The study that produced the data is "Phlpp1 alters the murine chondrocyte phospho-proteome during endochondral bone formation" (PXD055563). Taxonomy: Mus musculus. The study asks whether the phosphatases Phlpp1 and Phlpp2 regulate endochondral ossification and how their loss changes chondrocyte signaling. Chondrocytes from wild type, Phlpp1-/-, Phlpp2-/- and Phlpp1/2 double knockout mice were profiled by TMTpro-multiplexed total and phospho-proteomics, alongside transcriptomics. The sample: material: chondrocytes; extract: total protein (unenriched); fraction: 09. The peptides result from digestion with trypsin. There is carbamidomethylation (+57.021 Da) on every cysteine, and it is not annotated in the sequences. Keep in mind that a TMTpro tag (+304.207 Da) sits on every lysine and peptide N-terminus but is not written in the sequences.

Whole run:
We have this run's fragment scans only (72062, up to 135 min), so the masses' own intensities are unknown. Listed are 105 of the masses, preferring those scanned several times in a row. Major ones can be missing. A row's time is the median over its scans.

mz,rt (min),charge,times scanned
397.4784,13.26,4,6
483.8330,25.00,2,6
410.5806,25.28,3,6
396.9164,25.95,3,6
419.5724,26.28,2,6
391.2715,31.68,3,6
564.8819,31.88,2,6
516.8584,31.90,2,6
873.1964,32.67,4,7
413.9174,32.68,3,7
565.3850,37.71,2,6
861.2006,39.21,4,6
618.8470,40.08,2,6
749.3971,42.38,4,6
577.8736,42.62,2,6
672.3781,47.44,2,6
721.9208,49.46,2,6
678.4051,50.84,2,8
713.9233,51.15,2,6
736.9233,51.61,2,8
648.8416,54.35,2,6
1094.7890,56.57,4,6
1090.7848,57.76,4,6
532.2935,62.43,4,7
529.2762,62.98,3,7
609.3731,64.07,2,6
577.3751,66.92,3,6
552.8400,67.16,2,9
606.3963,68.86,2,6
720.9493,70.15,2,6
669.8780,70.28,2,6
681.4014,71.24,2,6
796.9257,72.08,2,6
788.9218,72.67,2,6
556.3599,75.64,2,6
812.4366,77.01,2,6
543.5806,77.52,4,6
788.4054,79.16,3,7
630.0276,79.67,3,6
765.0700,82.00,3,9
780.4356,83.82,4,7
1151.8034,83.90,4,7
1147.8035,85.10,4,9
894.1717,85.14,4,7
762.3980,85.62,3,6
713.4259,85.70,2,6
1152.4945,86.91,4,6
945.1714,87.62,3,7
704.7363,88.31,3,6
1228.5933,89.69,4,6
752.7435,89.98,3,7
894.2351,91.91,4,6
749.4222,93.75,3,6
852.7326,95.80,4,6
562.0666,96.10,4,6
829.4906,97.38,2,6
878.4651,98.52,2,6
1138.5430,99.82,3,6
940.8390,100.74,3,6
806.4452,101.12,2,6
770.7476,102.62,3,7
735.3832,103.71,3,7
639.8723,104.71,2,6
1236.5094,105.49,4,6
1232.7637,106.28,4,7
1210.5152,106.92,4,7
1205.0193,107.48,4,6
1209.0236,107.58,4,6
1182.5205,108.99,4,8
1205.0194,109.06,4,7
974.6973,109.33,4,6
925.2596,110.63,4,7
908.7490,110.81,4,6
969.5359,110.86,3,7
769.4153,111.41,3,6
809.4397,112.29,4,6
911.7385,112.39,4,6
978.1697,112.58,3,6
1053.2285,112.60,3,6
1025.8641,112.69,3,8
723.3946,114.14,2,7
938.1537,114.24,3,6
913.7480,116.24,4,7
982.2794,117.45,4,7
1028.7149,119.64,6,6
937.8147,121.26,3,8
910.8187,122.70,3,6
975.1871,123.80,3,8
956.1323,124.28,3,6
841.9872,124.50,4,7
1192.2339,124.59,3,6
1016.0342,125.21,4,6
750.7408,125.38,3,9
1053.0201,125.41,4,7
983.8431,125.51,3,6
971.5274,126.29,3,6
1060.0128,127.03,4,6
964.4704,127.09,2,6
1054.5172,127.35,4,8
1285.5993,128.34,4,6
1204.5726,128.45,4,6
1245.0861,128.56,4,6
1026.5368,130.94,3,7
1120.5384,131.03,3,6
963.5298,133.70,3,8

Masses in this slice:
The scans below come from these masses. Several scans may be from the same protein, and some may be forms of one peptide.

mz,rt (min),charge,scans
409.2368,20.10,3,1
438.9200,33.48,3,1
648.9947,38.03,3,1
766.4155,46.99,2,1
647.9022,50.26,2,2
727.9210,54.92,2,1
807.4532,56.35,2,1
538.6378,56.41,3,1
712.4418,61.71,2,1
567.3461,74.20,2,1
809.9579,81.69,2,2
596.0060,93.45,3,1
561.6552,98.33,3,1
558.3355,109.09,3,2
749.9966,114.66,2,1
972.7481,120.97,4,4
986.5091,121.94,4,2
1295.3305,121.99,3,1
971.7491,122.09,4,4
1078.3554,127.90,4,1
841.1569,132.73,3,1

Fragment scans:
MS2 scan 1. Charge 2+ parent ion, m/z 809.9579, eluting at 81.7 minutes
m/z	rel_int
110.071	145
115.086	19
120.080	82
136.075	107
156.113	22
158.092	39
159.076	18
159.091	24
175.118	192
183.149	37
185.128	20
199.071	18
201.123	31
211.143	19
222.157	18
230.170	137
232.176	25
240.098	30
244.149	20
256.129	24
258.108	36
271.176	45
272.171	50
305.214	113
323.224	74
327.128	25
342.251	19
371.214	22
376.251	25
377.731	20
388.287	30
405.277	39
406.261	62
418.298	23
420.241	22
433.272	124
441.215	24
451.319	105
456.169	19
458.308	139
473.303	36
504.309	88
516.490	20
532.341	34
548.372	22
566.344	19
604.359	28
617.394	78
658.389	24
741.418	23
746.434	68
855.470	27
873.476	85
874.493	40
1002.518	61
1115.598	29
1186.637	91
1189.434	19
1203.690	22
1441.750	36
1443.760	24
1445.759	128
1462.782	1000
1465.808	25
Proposed peptide: QALEQSAEGLIR
Estimated confidence: secure, 99%
Could also be: n/a
Source protein: Lysine-rich nucleolar protein 1 (Knop1, Q9Z2Q2)
Labelled peaks: 175.118 y1, 458.308 y4, 433.272 b1, 305.214 cleaved tag, 1186.637 y11, 504.309 b2, 873.476 y8, 617.394 b3, 746.434 b4, 1002.518 y9, 271.176 y2-NH3, 874.493 b5, 158.092 y1-NH3, 405.277 a1, 258.108 internal AEG, 240.098 internal AEG-H2O, 1115.598 y10, 855.470 y8-H2O, 658.389 y6

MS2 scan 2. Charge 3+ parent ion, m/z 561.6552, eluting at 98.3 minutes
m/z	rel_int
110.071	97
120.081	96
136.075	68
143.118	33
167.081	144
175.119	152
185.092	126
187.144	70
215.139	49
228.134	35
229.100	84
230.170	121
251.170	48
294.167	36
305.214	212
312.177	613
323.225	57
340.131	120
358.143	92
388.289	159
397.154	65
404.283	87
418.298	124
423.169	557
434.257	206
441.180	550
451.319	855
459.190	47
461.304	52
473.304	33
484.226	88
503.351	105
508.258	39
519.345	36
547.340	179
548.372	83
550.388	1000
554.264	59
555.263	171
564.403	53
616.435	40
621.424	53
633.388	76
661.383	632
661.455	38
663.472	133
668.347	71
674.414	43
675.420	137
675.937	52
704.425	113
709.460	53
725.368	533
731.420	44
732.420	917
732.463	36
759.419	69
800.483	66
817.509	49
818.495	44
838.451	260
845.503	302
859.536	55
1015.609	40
Proposed peptide: ELNALIGLAGDHR
Estimated confidence: secure, 99%
Could also be: n/a
Source protein: EF-hand calcium-binding domain-containing protein 14 (Efcab14, Q8BGQ6)
Labelled peaks: 732.420 b4, 661.383 b3, 312.177 y2, 725.368 y7, 845.503 b5, 838.451 y8, 305.214 cleaved tag, 434.257 b1, 547.340 b2, 555.263 y5, 175.119 y1, 704.425 a4, 110.071 Imm-H, 484.226 y4, 633.388 a3, 668.347 y6, 817.509 a5, 1015.609 b7, 519.345 a2, 294.167 y2-H2O, 228.134 internal LN

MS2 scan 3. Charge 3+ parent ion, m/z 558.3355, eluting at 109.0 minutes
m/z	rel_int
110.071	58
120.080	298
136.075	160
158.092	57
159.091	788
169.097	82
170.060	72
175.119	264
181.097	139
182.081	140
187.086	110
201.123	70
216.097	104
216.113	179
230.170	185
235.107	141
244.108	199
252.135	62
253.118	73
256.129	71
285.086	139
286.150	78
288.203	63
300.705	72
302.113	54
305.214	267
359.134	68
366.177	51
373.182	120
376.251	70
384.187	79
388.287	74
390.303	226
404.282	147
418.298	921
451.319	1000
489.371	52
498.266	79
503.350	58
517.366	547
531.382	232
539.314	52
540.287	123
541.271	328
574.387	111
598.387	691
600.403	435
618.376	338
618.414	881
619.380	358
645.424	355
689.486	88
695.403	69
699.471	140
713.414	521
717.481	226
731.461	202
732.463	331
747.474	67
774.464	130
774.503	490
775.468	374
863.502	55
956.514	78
Proposed peptide: LVTVGWDFK
Estimated confidence: secure, 99%
Could also be: n/a
Source protein: Guanine nucleotide-exchange factor SEC12 (Preb, Q9WUQ2)
Labelled peaks: 451.319 y1, 418.298 b1, 618.414 b3, 159.091 Imm-W, 598.387 y2, 517.366 b2, 713.414 y3, 774.503 b5, 600.403 b3-H2O, 120.080 Imm-F, 305.214 cleaved tag, 390.303 a1, 717.481 b4, 244.108 internal GW, 216.113 internal GW-CO, 699.471 b4-H2O, 689.486 a4, 956.514 y5, 201.123 internal VT, 695.403 y3-H2O, 359.134 internal GWD, 302.113 internal WD, 489.371 a2

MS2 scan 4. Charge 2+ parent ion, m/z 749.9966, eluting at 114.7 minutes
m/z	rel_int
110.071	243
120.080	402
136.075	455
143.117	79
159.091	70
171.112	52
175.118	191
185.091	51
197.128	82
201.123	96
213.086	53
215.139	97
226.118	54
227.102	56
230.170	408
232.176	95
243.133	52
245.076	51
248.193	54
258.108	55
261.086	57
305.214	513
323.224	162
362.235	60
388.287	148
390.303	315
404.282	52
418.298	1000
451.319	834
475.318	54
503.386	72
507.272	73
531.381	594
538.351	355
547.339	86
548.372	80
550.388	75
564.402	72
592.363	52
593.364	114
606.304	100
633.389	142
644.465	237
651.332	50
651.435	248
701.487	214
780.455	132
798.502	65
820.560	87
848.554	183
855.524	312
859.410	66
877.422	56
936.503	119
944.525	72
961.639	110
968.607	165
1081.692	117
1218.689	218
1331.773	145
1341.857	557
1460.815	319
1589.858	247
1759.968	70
Proposed peptide: LIIGFISK
Estimated confidence: secure, 99%
Could also be: n/a
Source protein: Signal transducer and transcription activator 6 (Stat6, P52633)
Labelled peaks: 418.298 b1, 451.319 y1, 531.381 b2, 305.214 cleaved tag, 120.080 Imm-F, 538.351 y2, 390.303 a1, 855.524 y5, 651.435 y3, 644.465 b3, 701.487 b4, 848.554 b5, 968.607 y6, 1081.692 y7, 961.639 b6, 201.123 internal IS, 820.560 a5, 143.117 internal IG-CO, 503.386 a2, 798.502 y4, 171.112 internal IG

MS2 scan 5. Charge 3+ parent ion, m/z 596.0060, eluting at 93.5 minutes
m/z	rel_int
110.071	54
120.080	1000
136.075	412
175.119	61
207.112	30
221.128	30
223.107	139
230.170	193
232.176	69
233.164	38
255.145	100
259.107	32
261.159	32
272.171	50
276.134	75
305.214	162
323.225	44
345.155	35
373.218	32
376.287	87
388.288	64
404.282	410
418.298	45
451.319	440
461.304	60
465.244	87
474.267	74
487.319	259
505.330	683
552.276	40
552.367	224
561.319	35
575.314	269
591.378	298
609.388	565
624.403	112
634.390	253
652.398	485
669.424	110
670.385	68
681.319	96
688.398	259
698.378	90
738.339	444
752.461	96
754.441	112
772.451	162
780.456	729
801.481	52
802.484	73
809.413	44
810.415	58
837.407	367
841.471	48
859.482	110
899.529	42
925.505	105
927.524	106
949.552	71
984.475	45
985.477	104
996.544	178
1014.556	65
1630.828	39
Proposed peptide: VTFQFSYGTK
Estimated confidence: secure, 99%
Could also be: n/a
Source protein: Sorting and assembly machinery component 50 homolog (Samm50, Q8BGH2)
Labelled peaks: 120.080 Imm-F, 780.456 b4, 505.330 b2, 609.388 y3, 652.398 b3, 451.319 y1, 136.075 Imm-Y, 404.282 b1, 591.378 y3-H2O, 487.319 b2-H2O, 634.390 b3-H2O, 552.367 y2, 996.544 b6-H2O, 305.214 cleaved tag, 772.451 y4, 624.403 a3, 754.441 y4-H2O, 859.482 y5, 927.524 b5, 752.461 a4, 376.287 a1, 276.134 internal FQ, 1014.556 b6, 841.471 y5-H2O, 899.529 a5

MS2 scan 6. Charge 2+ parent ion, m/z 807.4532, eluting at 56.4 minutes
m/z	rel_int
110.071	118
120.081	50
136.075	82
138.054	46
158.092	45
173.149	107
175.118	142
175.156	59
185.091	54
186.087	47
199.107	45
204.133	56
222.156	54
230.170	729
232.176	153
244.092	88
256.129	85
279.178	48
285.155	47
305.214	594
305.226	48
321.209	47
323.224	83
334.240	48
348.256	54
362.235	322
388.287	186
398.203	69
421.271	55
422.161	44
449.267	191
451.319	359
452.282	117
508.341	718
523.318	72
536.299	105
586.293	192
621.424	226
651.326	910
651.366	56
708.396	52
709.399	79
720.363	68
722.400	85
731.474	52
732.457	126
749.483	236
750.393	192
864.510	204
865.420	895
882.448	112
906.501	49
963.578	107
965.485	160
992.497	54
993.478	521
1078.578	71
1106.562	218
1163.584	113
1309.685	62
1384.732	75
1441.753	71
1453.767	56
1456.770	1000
Proposed peptide: GSSDVDQLGK
Estimated confidence: secure, 99%
Could also be: n/a
Source protein: Cyclin-dependent kinase 6 (Cdk6, Q64261)
Labelled peaks: 651.326 b4, 865.420 b6, 508.341 y2, 305.214 cleaved tag, 993.478 b7, 451.319 y1, 362.235 b1, 749.483 y4, 621.424 y3, 1106.562 b8, 864.510 y5, 750.393 b5, 449.267 b2, 965.485 a7, 732.457 y4-NH3, 1163.584 b9, 963.578 y6, 536.299 b3, 244.092 internal DQ, 722.400 a5, 421.271 a2, 731.474 y4-H2O, 334.240 a1

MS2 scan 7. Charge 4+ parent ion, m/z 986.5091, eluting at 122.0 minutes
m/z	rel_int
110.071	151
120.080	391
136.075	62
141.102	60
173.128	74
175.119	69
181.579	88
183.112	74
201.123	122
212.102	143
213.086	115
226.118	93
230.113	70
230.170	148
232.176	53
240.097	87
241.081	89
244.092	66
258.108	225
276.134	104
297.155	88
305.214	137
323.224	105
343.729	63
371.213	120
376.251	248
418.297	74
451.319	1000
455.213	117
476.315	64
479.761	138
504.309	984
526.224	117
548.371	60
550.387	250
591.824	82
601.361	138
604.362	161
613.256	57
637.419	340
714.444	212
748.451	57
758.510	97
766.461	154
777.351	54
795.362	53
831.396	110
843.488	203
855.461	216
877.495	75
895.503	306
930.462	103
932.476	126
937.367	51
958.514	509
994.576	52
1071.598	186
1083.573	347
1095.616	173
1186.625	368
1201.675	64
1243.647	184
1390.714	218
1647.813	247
Proposed peptide: AQPLEDLDGFQELFQTPAGANDSVTVEESVK
Estimated confidence: secure, 99%
Could also be: n/a
Source protein: Proliferation marker protein Ki-67 (Mki67, E9PVX6)
Labelled peaks: 451.319 y1, 504.309 b2, 958.514 b6, 120.080 Imm-F, 1186.625 b8, 637.419 y3, 895.503 y5, 550.387 y2, 376.251 b1, 1647.813 b12, 258.108 internal QE, 1390.714 b10, 714.444 b4, 843.488 b5, 1071.598 b7, 1243.647 b9, 1095.616 y7, 766.461 y4, 212.102 internal QT-H2O, 601.361 b3, 305.214 cleaved tag, 201.123 internal VT, 526.224 internal PAGAND, 455.213 internal PLED, 276.134 internal FQ, 226.118 internal QP, 297.155 internal PAGA, 240.097 internal QE-H2O, 877.495 y5-H2O, 173.128 internal VT-CO, 183.112 internal VT-H2O, 230.113 internal QT, 476.315 a2, 748.451 y4-H2O, 994.576 y6

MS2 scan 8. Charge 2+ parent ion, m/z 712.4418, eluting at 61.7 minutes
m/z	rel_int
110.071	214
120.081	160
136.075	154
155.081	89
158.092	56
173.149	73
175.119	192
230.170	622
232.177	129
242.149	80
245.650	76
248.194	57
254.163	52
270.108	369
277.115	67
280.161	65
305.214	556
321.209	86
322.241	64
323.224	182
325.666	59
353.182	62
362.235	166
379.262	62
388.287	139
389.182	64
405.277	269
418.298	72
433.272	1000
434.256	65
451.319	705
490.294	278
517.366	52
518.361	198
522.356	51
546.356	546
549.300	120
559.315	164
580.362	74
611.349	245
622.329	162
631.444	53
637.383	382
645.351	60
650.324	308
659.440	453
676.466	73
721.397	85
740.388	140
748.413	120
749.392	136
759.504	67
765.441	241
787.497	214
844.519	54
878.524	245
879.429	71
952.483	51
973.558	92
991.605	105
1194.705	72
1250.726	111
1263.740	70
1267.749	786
Proposed peptide: QILQGEK
Estimated confidence: secure, 99%
Could also be: n/a
Source protein: Signal transducer and transcription activator 6 (Stat6, P52633)
Labelled peaks: 433.272 b1, 451.319 y1, 305.214 cleaved tag, 546.356 b2, 659.440 b3, 637.383 y3, 405.277 a1, 878.524 y5, 765.441 y4, 787.497 b4, 518.361 a2, 748.413 y4-NH3, 991.605 y6, 973.558 b6, 580.362 y2, 759.504 a4, 844.519 b5, 631.444 a3

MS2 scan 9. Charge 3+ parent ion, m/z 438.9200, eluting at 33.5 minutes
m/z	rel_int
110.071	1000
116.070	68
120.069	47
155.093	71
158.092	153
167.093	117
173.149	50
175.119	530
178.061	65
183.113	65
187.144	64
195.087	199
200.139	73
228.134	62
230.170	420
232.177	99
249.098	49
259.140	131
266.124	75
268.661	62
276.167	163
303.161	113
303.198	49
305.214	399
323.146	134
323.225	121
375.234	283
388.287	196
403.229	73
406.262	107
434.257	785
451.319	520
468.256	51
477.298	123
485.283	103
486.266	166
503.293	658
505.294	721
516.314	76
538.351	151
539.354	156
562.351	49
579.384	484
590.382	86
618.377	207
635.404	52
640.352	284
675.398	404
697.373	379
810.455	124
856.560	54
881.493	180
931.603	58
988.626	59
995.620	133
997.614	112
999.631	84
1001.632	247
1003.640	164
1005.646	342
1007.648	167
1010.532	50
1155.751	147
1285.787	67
Proposed peptide: EALGHQVTR
Estimated confidence: secure, 99%
Could also be: n/a
Source protein: Probable arginine--tRNA ligase, mitochondrial (Rars2, Q3U186)
Labelled peaks: 110.071 Imm-H, 434.257 b1, 505.294 b2, 503.293 y4, 175.119 y1, 675.398 b4, 305.214 cleaved tag, 697.373 y6, 640.352 y5, 375.234 y3, 618.377 b3, 195.087 internal GH, 881.493 y8, 486.266 y4-NH3, 276.167 y2, 158.092 y1-NH3, 323.146 internal GHQ, 259.140 y2-NH3, 810.455 y7, 477.298 a2, 167.093 internal GH-CO, 406.262 a1, 485.283 y4-H2O, 590.382 a3, 266.124 internal HQ, 200.139 internal QV-CO, 228.134 internal QV

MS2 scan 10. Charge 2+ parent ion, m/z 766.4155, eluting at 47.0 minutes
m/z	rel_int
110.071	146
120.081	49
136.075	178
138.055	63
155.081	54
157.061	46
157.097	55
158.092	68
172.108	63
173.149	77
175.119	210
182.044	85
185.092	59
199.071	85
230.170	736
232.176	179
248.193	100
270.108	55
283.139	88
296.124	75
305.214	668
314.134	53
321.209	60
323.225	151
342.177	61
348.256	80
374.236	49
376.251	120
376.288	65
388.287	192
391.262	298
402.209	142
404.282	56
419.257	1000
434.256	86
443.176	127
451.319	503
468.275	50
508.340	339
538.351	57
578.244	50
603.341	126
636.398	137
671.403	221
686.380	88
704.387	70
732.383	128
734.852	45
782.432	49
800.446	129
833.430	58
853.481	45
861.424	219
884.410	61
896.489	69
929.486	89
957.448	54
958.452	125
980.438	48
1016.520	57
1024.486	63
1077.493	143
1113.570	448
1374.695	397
Proposed peptide: NPSEEYGK
Estimated confidence: secure, 99%
Could also be: n/a
Source protein: DNA mismatch repair protein Mlh1 (Mlh1, Q9JK91)
Labelled peaks: 419.257 b1, 305.214 cleaved tag, 451.319 y1, 1113.570 y7, 508.340 y2, 391.262 a1, 671.403 y3, 861.424 b5, 136.075 Imm-Y, 800.446 y4, 732.383 b4, 443.176 internal PSEE, 603.341 b3, 929.486 y5, 296.124 internal PSE-H2O, 704.387 a4, 1024.486 b6, 185.092 internal PS, 833.430 a5, 1016.520 y6, 157.097 internal PS-CO, 314.134 internal PSE, 782.432 y4-H2O

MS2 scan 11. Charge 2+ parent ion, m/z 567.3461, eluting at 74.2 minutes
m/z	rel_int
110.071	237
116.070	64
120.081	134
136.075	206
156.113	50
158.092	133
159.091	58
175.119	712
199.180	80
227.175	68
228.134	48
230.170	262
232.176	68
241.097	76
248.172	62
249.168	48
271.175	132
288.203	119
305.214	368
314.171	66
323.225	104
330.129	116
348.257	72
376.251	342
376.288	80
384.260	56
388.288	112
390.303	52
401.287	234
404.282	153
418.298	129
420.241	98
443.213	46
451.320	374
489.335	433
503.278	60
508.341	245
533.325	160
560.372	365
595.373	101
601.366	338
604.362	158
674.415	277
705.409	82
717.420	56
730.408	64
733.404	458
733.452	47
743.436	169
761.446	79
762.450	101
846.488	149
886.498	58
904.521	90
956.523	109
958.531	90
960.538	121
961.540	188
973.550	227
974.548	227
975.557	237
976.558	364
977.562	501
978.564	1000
Proposed peptide: VEAELLR
Estimated confidence: secure, 99%
Could also be: n/a
Source protein: Low-density lipoprotein receptor-related protein 12 (Lrp12, Q8BUJ9)
Labelled peaks: 175.119 y1, 733.404 b4, 305.214 cleaved tag, 601.366 y5, 401.287 y3, 533.325 b2, 604.362 b3, 404.282 b1, 846.488 b5, 158.092 y1-NH3, 271.175 y2-NH3, 288.203 y2, 330.129 internal EAE, 705.409 a4, 376.288 a1, 314.171 internal AEL, 730.408 y6, 384.260 y3-NH3, 443.213 internal EAEL

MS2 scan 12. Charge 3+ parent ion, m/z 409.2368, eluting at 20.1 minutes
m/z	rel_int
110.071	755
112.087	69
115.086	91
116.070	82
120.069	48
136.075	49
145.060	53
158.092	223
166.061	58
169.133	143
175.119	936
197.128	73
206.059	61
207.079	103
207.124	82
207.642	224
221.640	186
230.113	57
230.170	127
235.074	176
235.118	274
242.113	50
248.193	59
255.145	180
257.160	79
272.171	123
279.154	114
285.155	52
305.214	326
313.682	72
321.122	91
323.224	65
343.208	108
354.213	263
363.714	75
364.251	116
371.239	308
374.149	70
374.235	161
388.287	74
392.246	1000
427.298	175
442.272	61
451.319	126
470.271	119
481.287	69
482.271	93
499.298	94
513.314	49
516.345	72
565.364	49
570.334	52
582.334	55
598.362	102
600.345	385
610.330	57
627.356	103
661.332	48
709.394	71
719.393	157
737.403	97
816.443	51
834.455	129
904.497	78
Proposed peptide: SPHTQPVR
Estimated confidence: secure, 99%
Could also be: n/a
Source protein: Proliferation marker protein Ki-67 (Mki67, E9PVX6)
Labelled peaks: 392.246 b1, 175.119 y1, 110.071 Imm-H, 600.345 y5, 305.214 cleaved tag, 371.239 y3, 235.118 internal PH, 354.213 y3-NH3, 158.092 y1-NH3, 719.393 y6-H2O, 169.133 internal PV-CO, 834.455 y7, 364.251 a1, 598.362 a3, 737.403 y6, 499.298 y4, 482.271 y4-NH3, 207.124 internal PH-CO, 257.160 y2-NH3, 197.128 internal PV, 313.682 b3²⁺, 709.394 b4-H2O, 481.287 y4-H2O, 112.087 Imm-R-NH3, 230.113 internal TQ, 582.334 y5-H2O, 816.443 y7-H2O

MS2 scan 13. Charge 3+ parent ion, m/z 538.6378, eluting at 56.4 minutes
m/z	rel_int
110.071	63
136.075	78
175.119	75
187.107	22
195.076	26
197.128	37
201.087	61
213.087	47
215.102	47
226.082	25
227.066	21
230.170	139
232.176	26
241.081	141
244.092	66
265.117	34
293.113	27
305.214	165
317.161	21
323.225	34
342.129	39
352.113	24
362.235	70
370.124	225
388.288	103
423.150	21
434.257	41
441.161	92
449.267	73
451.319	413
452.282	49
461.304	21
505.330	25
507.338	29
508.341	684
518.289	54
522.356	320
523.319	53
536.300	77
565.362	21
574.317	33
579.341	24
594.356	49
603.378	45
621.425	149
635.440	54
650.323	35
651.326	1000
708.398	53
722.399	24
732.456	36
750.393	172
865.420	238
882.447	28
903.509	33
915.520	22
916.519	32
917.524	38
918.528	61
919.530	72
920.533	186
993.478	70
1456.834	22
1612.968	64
Same neutral mass as scan 6, in a different charge state and at about the same time. The peaks in common include scan 6's b3, b4, b5, b6, b7, y1, y2 and y3.
Proposed peptide: GSSDVDQLGK
Estimated confidence: secure, 99%
Could also be: n/a
Source protein: Cyclin-dependent kinase 6 (Cdk6, Q64261)
Labelled peaks: 651.326 b4, 508.341 y2, 451.319 y1, 865.420 b6, 750.393 b5, 305.214 cleaved tag, 621.425 y3, 536.300 b3, 449.267 b2, 993.478 b7, 362.235 b1, 244.092 internal DQ, 518.289 b3-H2O, 215.102 internal DV, 732.456 y4-NH3, 574.317 y8-H2O²⁺, 722.399 a5, 187.107 internal DV-CO

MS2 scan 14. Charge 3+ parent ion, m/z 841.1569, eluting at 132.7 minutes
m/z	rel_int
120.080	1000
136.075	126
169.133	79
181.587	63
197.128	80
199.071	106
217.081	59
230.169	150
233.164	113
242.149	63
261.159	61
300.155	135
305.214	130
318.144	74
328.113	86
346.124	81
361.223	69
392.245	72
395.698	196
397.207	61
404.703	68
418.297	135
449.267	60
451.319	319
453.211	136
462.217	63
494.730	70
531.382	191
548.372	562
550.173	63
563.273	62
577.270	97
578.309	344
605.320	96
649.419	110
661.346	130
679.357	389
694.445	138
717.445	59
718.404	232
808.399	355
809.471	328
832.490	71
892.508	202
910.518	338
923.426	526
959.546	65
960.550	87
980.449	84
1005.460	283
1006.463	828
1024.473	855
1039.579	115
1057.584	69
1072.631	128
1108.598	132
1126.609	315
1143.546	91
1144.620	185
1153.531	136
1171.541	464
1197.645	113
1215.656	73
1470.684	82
Proposed peptide: LLYDTFSAFGVILQTPK
Estimated confidence: secure, 99%
Could also be: n/a
Source protein: Splicing factor 3B subunit 4 (Sf3b4, Q8QZY9)
Labelled peaks: 120.080 Imm-F, 548.372 y2, 910.518 b5, 809.471 b4, 451.319 y1, 1126.609 b7-H2O, 892.508 b5-H2O, 531.382 b2, 1144.620 b7, 694.445 b3, 453.211 internal FSAF, 418.297 b1, 305.214 cleaved tag, 136.075 Imm-Y, 1039.579 b6-H2O, 1197.645 b8-H2O, 649.419 y3, 1215.656 b8, 1057.584 b6

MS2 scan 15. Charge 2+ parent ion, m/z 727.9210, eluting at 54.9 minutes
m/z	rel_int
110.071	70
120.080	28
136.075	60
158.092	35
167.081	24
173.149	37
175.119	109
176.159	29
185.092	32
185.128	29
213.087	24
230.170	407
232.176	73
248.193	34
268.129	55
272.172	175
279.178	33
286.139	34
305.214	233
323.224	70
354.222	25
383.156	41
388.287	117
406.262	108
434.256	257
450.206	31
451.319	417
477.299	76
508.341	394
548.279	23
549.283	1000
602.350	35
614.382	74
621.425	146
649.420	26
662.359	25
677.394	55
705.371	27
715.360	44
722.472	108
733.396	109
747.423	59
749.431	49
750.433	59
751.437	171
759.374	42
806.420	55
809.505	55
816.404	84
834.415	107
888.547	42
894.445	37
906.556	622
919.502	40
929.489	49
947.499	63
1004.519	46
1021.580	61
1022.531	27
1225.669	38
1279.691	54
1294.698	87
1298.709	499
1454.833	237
Proposed peptide: EDPSTLGK
Estimated confidence: secure, 99%
Could also be: n/a
Source protein: Proliferation marker protein Ki-67 (Mki67, E9PVX6)
Labelled peaks: 549.283 b2, 906.556 y6, 451.319 y1, 508.341 y2, 434.256 b1, 1454.833 precursor, 305.214 cleaved tag, 621.425 y3, 406.262 a1, 722.472 y4, 834.415 b5, 816.404 b5-H2O, 947.499 b6, 1021.580 y7, 806.420 a5, 268.129 internal PST-H2O, 809.505 y5, 929.489 b6-H2O, 1004.519 b7, 715.360 b4-H2O, 888.547 y6-H2O, 919.502 a6, 286.139 internal PST, 185.092 internal PS, 167.081 internal PS-H2O, 213.087 internal DP

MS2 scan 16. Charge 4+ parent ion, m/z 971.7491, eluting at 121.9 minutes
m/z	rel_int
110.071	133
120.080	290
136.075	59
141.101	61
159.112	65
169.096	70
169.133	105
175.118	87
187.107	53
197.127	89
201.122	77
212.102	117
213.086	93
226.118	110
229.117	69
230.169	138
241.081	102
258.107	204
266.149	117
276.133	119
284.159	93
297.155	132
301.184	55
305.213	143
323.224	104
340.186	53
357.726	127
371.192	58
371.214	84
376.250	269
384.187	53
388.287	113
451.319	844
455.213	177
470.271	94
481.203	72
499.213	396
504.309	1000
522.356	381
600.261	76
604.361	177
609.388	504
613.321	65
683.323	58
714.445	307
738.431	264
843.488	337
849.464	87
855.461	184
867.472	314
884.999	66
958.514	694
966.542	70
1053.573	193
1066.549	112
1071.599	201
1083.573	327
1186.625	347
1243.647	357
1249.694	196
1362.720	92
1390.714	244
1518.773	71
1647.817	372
Proposed peptide: AQPLEDLDGFQELFQTPAGASDPVSVEESAK
Estimated confidence: secure, 99%
Could also be: n/a
Source protein: Proliferation marker protein Ki-67 (Mki67, E9PVX6)
Labelled peaks: 504.309 b2, 451.319 y1, 958.514 b6, 609.388 y3, 499.213 internal PAGASD, 522.356 y2, 1647.817 b12, 1243.647 b9, 1186.625 b8, 843.488 b5, 867.472 y5, 714.445 b4, 120.080 Imm-F, 376.250 b1, 738.431 y4, 1390.714 b10, 258.107 internal QE, 1071.599 b7, 1249.694 y9, 1053.573 y7, 455.213 internal PLED, 305.213 cleaved tag, 297.155 internal PAGA, 276.133 internal FQ, 266.149 internal PVS-H2O, 226.118 internal QP, 169.133 internal PV-CO, 284.159 internal PVS, 213.086 internal DP, 1362.720 a10, 197.127 internal PV, 849.464 y5-H2O, 201.122 internal DL-CO, 1518.773 b11, 169.096 internal PA, 966.542 y6, 229.117 internal DL, 159.112 internal VS-CO, 141.101 internal PA-CO, 371.192 internal QEL, 683.323 internal PLEDLD, 384.187 internal PAGAS, 187.107 internal VS, 340.186 internal PLE

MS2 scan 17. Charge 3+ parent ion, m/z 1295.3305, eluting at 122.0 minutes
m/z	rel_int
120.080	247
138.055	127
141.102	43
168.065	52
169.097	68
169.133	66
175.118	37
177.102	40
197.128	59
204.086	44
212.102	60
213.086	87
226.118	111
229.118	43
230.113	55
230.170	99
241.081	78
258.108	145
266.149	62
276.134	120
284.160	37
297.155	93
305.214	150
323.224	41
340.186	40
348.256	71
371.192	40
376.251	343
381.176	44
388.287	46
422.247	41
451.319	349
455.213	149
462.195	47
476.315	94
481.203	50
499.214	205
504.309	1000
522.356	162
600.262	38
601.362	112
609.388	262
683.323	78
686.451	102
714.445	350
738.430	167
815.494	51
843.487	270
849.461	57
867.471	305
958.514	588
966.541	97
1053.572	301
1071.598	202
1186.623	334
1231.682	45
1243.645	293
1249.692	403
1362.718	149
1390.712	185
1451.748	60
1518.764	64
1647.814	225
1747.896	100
The same neutral mass as scan 16, in a different charge state and at about the same time. Recurring here: that scan's y1, y2, y3, y4, y5, y6, y7 and y9.
Proposed peptide: AQPLEDLDGFQELFQTPAGASDPVSVEESAK
Estimated confidence: secure, 99%
Could also be: n/a
Source protein: Proliferation marker protein Ki-67 (Mki67, E9PVX6)
Labelled peaks: 504.309 b2, 958.514 b6, 1249.692 y9, 714.445 b4, 451.319 y1, 376.251 b1, 1186.623 b8, 867.471 y5, 1053.572 y7, 1243.645 b9, 843.487 b5, 609.388 y3, 120.080 Imm-F, 1647.814 b12, 499.214 internal PAGASD, 1071.598 b7, 1390.712 b10, 738.430 y4, 522.356 y2, 305.214 cleaved tag, 455.213 internal PLED, 1362.718 a10, 258.108 internal QE, 276.134 internal FQ, 601.362 b3, 226.118 internal QP, 686.451 a4, 1747.896 y15, 966.541 y6, 476.315 a2, 297.155 internal PAGA, 213.086 internal DP, 683.323 internal PLEDLD, 348.256 a1, 169.097 internal PA, 169.133 internal PV-CO, 1518.764 b11, 266.149 internal PVS-H2O, 212.102 internal QT-H2O, 1451.748 y11, 197.128 internal PV, 849.461 y5-H2O, 230.113 internal QT, 815.494 a5, 462.195 internal GFQE, 1231.682 y9-H2O, 229.118 internal DL, 141.102 internal PA-CO, 371.192 internal QEL, 340.186 internal PLE, 284.160 internal PVS

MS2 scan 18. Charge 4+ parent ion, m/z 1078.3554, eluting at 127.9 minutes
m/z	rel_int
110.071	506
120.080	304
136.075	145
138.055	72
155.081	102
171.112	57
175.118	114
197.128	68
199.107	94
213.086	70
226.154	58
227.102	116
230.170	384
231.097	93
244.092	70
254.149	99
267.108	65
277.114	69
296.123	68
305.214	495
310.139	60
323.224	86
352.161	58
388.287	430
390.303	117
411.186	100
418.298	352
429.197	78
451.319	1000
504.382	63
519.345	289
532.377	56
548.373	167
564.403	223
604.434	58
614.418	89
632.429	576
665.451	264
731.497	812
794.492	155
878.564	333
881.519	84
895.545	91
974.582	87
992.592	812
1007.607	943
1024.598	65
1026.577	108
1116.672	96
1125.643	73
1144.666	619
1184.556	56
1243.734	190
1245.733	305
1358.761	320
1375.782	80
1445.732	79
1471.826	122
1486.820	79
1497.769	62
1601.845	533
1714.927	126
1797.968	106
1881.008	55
Proposed peptide: LTLVFEHVDQDLTTYLDKVPEPGVPTETIK
Estimated confidence: secure, 99%
Could also be: n/a
Source protein: Cyclin-dependent kinase 6 (Cdk6, Q64261)
Labelled peaks: 451.319 y1, 1007.607 b6, 731.497 b4, 992.592 y6, 1144.666 b7, 632.429 b3, 1601.845 b11, 110.071 Imm-H, 305.214 cleaved tag, 418.298 b1, 878.564 b5, 1358.761 b9, 1245.733 y9, 120.080 Imm-F, 519.345 b2, 665.451 y3, 564.403 y2, 1243.734 b8, 794.492 y4, 136.075 Imm-Y, 1714.927 b12, 1471.826 y11, 390.303 a1, 227.102 internal PE, 1797.968 b13-H2O, 155.081 internal PG, 254.149 internal PGV, 1116.672 a7, 199.107 internal PT, 231.097 internal TE, 895.545 y5, 614.418 b3-H2O, 974.582 y6-H2O, 1486.820 b10, 429.197 internal PTET, 213.086 internal TE-H2O, 244.092 internal DQ, 197.128 internal VP, 267.108 internal EH, 504.382 internal KV-CO, 352.161 internal HVD, 604.434 a3, 171.112 internal PT-CO, 532.377 internal KV

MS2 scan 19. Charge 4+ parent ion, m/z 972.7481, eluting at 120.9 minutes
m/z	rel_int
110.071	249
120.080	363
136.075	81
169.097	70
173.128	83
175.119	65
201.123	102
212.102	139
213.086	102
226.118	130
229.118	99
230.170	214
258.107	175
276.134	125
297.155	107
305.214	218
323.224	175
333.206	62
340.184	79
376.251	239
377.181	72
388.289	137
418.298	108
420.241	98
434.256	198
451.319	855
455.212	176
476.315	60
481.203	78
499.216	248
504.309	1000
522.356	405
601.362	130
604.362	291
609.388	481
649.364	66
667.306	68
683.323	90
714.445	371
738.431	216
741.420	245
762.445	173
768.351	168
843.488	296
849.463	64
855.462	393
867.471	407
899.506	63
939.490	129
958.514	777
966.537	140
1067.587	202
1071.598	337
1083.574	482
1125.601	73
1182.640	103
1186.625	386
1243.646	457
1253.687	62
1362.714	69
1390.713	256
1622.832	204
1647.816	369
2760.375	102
Proposed peptide: AQPLEDLDGFQELFQTPAGASDSVTVEESAK
Estimated confidence: secure, 99%
Could also be: n/a
Source protein: Proliferation marker protein Ki-67 (Mki67, E9PVX6)
Labelled peaks: 504.309 b2, 451.319 y1, 958.514 b6, 609.388 y3, 1243.646 b9, 867.471 y5, 522.356 y2, 1186.625 b8, 714.445 b4, 1647.816 b12, 120.080 Imm-F, 1071.598 b7, 843.488 b5, 1390.713 b10, 499.216 internal PAGASD, 376.251 b1, 305.214 cleaved tag, 738.431 y4, 1067.587 y7, 455.212 internal PLED, 258.107 internal QE, 966.537 y6, 226.118 internal QP, 601.362 b3, 276.134 internal FQ, 297.155 internal PAGA, 201.123 internal VT, 229.118 internal DL, 683.323 internal PLEDLD, 173.128 internal VT-CO, 340.184 internal PLE, 377.181 internal FQT, 169.097 internal PA, 1362.714 a10, 849.463 y5-H2O, 1253.687 y9, 476.315 a2

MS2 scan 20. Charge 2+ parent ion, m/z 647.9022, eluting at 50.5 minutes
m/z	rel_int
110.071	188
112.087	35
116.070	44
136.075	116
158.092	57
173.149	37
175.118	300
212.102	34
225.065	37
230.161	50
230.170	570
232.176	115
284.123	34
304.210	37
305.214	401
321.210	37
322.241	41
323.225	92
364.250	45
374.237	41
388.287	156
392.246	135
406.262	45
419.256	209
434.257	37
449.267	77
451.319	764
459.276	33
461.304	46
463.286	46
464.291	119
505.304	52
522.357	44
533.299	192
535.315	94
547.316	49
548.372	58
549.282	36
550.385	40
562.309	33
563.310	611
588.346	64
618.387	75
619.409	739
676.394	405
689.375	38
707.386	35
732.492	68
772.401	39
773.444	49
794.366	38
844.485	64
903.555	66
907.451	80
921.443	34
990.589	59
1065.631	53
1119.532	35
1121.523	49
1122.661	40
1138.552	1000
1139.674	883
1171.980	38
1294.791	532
Proposed peptide: SGNLPAK
Estimated confidence: secure, 99%
Could also be: n/a
Source protein: Proliferation marker protein Ki-67 (Mki67, E9PVX6)
Labelled peaks: 451.319 y1, 619.409 y3, 563.310 b3, 1294.791 precursor, 676.394 b4, 305.214 cleaved tag, 392.246 b1, 535.315 a3, 449.267 b2, 732.492 y4, 903.555 y6, 844.485 b6, 773.444 b5, 364.250 a1, 522.357 y2

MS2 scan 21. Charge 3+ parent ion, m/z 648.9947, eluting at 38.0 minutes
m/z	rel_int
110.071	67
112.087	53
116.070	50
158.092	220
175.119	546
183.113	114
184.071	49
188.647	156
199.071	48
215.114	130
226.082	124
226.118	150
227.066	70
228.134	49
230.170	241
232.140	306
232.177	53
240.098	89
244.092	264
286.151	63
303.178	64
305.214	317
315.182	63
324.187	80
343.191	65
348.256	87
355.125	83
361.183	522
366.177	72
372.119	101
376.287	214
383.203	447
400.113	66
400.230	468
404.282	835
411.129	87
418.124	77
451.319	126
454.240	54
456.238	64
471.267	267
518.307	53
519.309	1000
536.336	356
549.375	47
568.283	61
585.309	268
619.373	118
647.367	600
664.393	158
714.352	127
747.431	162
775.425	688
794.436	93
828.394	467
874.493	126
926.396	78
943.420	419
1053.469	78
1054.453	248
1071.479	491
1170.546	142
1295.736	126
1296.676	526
Proposed peptide: VDQQVQDNENAPQR
Estimated confidence: secure, 99%
Could also be: n/a
Source protein: Proliferation marker protein Ki-67 (Mki67, E9PVX6)
Labelled peaks: 519.309 b2, 404.282 b1, 775.425 b4, 647.367 b3, 175.119 y1, 1071.479 y9, 400.230 y3, 828.394 y7, 383.203 y3-NH3, 943.420 y8, 305.214 cleaved tag, 585.309 y5, 471.267 y4, 244.092 internal DQ, 1054.453 y9-NH3, 158.092 y1-NH3, 376.287 a1, 747.431 a4, 226.118 internal PQ, 1170.546 y10, 714.352 y6, 874.493 b5, 619.373 a3, 926.396 y8-NH3, 1053.469 y9-H2O, 303.178 y2, 286.151 y2-NH3, 568.283 y5-NH3, 454.240 y4-NH3, 112.087 Imm-R-NH3, 228.134 internal QV

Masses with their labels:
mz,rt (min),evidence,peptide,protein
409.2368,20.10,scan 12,SPHTQPVR,Mki67
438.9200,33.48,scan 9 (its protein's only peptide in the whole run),EALGHQVTR,Rars2 (rests on one peptide)
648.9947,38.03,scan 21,VDQQVQDNENAPQR,Mki67
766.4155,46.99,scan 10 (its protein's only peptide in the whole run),NPSEEYGK,Mlh1 (rests on one peptide)
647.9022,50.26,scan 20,SGNLPAK,Mki67
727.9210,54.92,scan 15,EDPSTLGK,Mki67
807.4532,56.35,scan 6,GSSDVDQLGK,Cdk6
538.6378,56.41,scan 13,GSSDVDQLGK,Cdk6
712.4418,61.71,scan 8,QILQGEK,Stat6
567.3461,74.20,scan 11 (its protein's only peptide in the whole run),VEAELLR,Lrp12 (rests on one peptide)
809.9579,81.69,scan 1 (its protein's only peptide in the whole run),QALEQSAEGLIR,Knop1 (rests on one peptide)
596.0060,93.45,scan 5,VTFQFSYGTK,Samm50
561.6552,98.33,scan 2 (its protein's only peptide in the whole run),ELNALIGLAGDHR,Efcab14 (rests on one peptide)
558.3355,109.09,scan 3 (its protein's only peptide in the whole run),LVTVGWDFK,Preb (rests on one peptide)
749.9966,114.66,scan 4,LIIGFISK,Stat6
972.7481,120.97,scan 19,AQPLEDLDGFQELFQTPAGASDSVTVEESAK,Mki67
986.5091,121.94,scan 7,AQPLEDLDGFQELFQTPAGANDSVTVEESVK,Mki67
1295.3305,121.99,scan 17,AQPLEDLDGFQELFQTPAGASDPVSVEESAK,Mki67
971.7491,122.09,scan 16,AQPLEDLDGFQELFQTPAGASDPVSVEESAK,Mki67
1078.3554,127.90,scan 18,LTLVFEHVDQDLTTYLDKVPEPGVPTETIK,Cdk6
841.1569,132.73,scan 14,LLYDTFSAFGVILQTPK,Sf3b4

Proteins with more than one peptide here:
- Scans 4 and 8: 2 peptides of Signal transducer and transcription activator 6 (Stat6, P52633). These scans cover residues 101-107 and 537-544 of its 837 residues.
- Scans 6, 13 and 18: 2 peptides of Cyclin-dependent kinase 6 (Cdk6, Q64261). These scans cover residues 94-123 and 221-230 of its 326 residues.
- Scans 7, 12, 15, 16, 17, 19, 20 and 21: 7 peptides of Proliferation marker protein Ki-67 (Mki67, E9PVX6). These scans cover residues 561-567, 854-867, 1114-1121, 1909-1939, 2030-2060, 2147-2177 and 2209-2216 of its 3177 residues.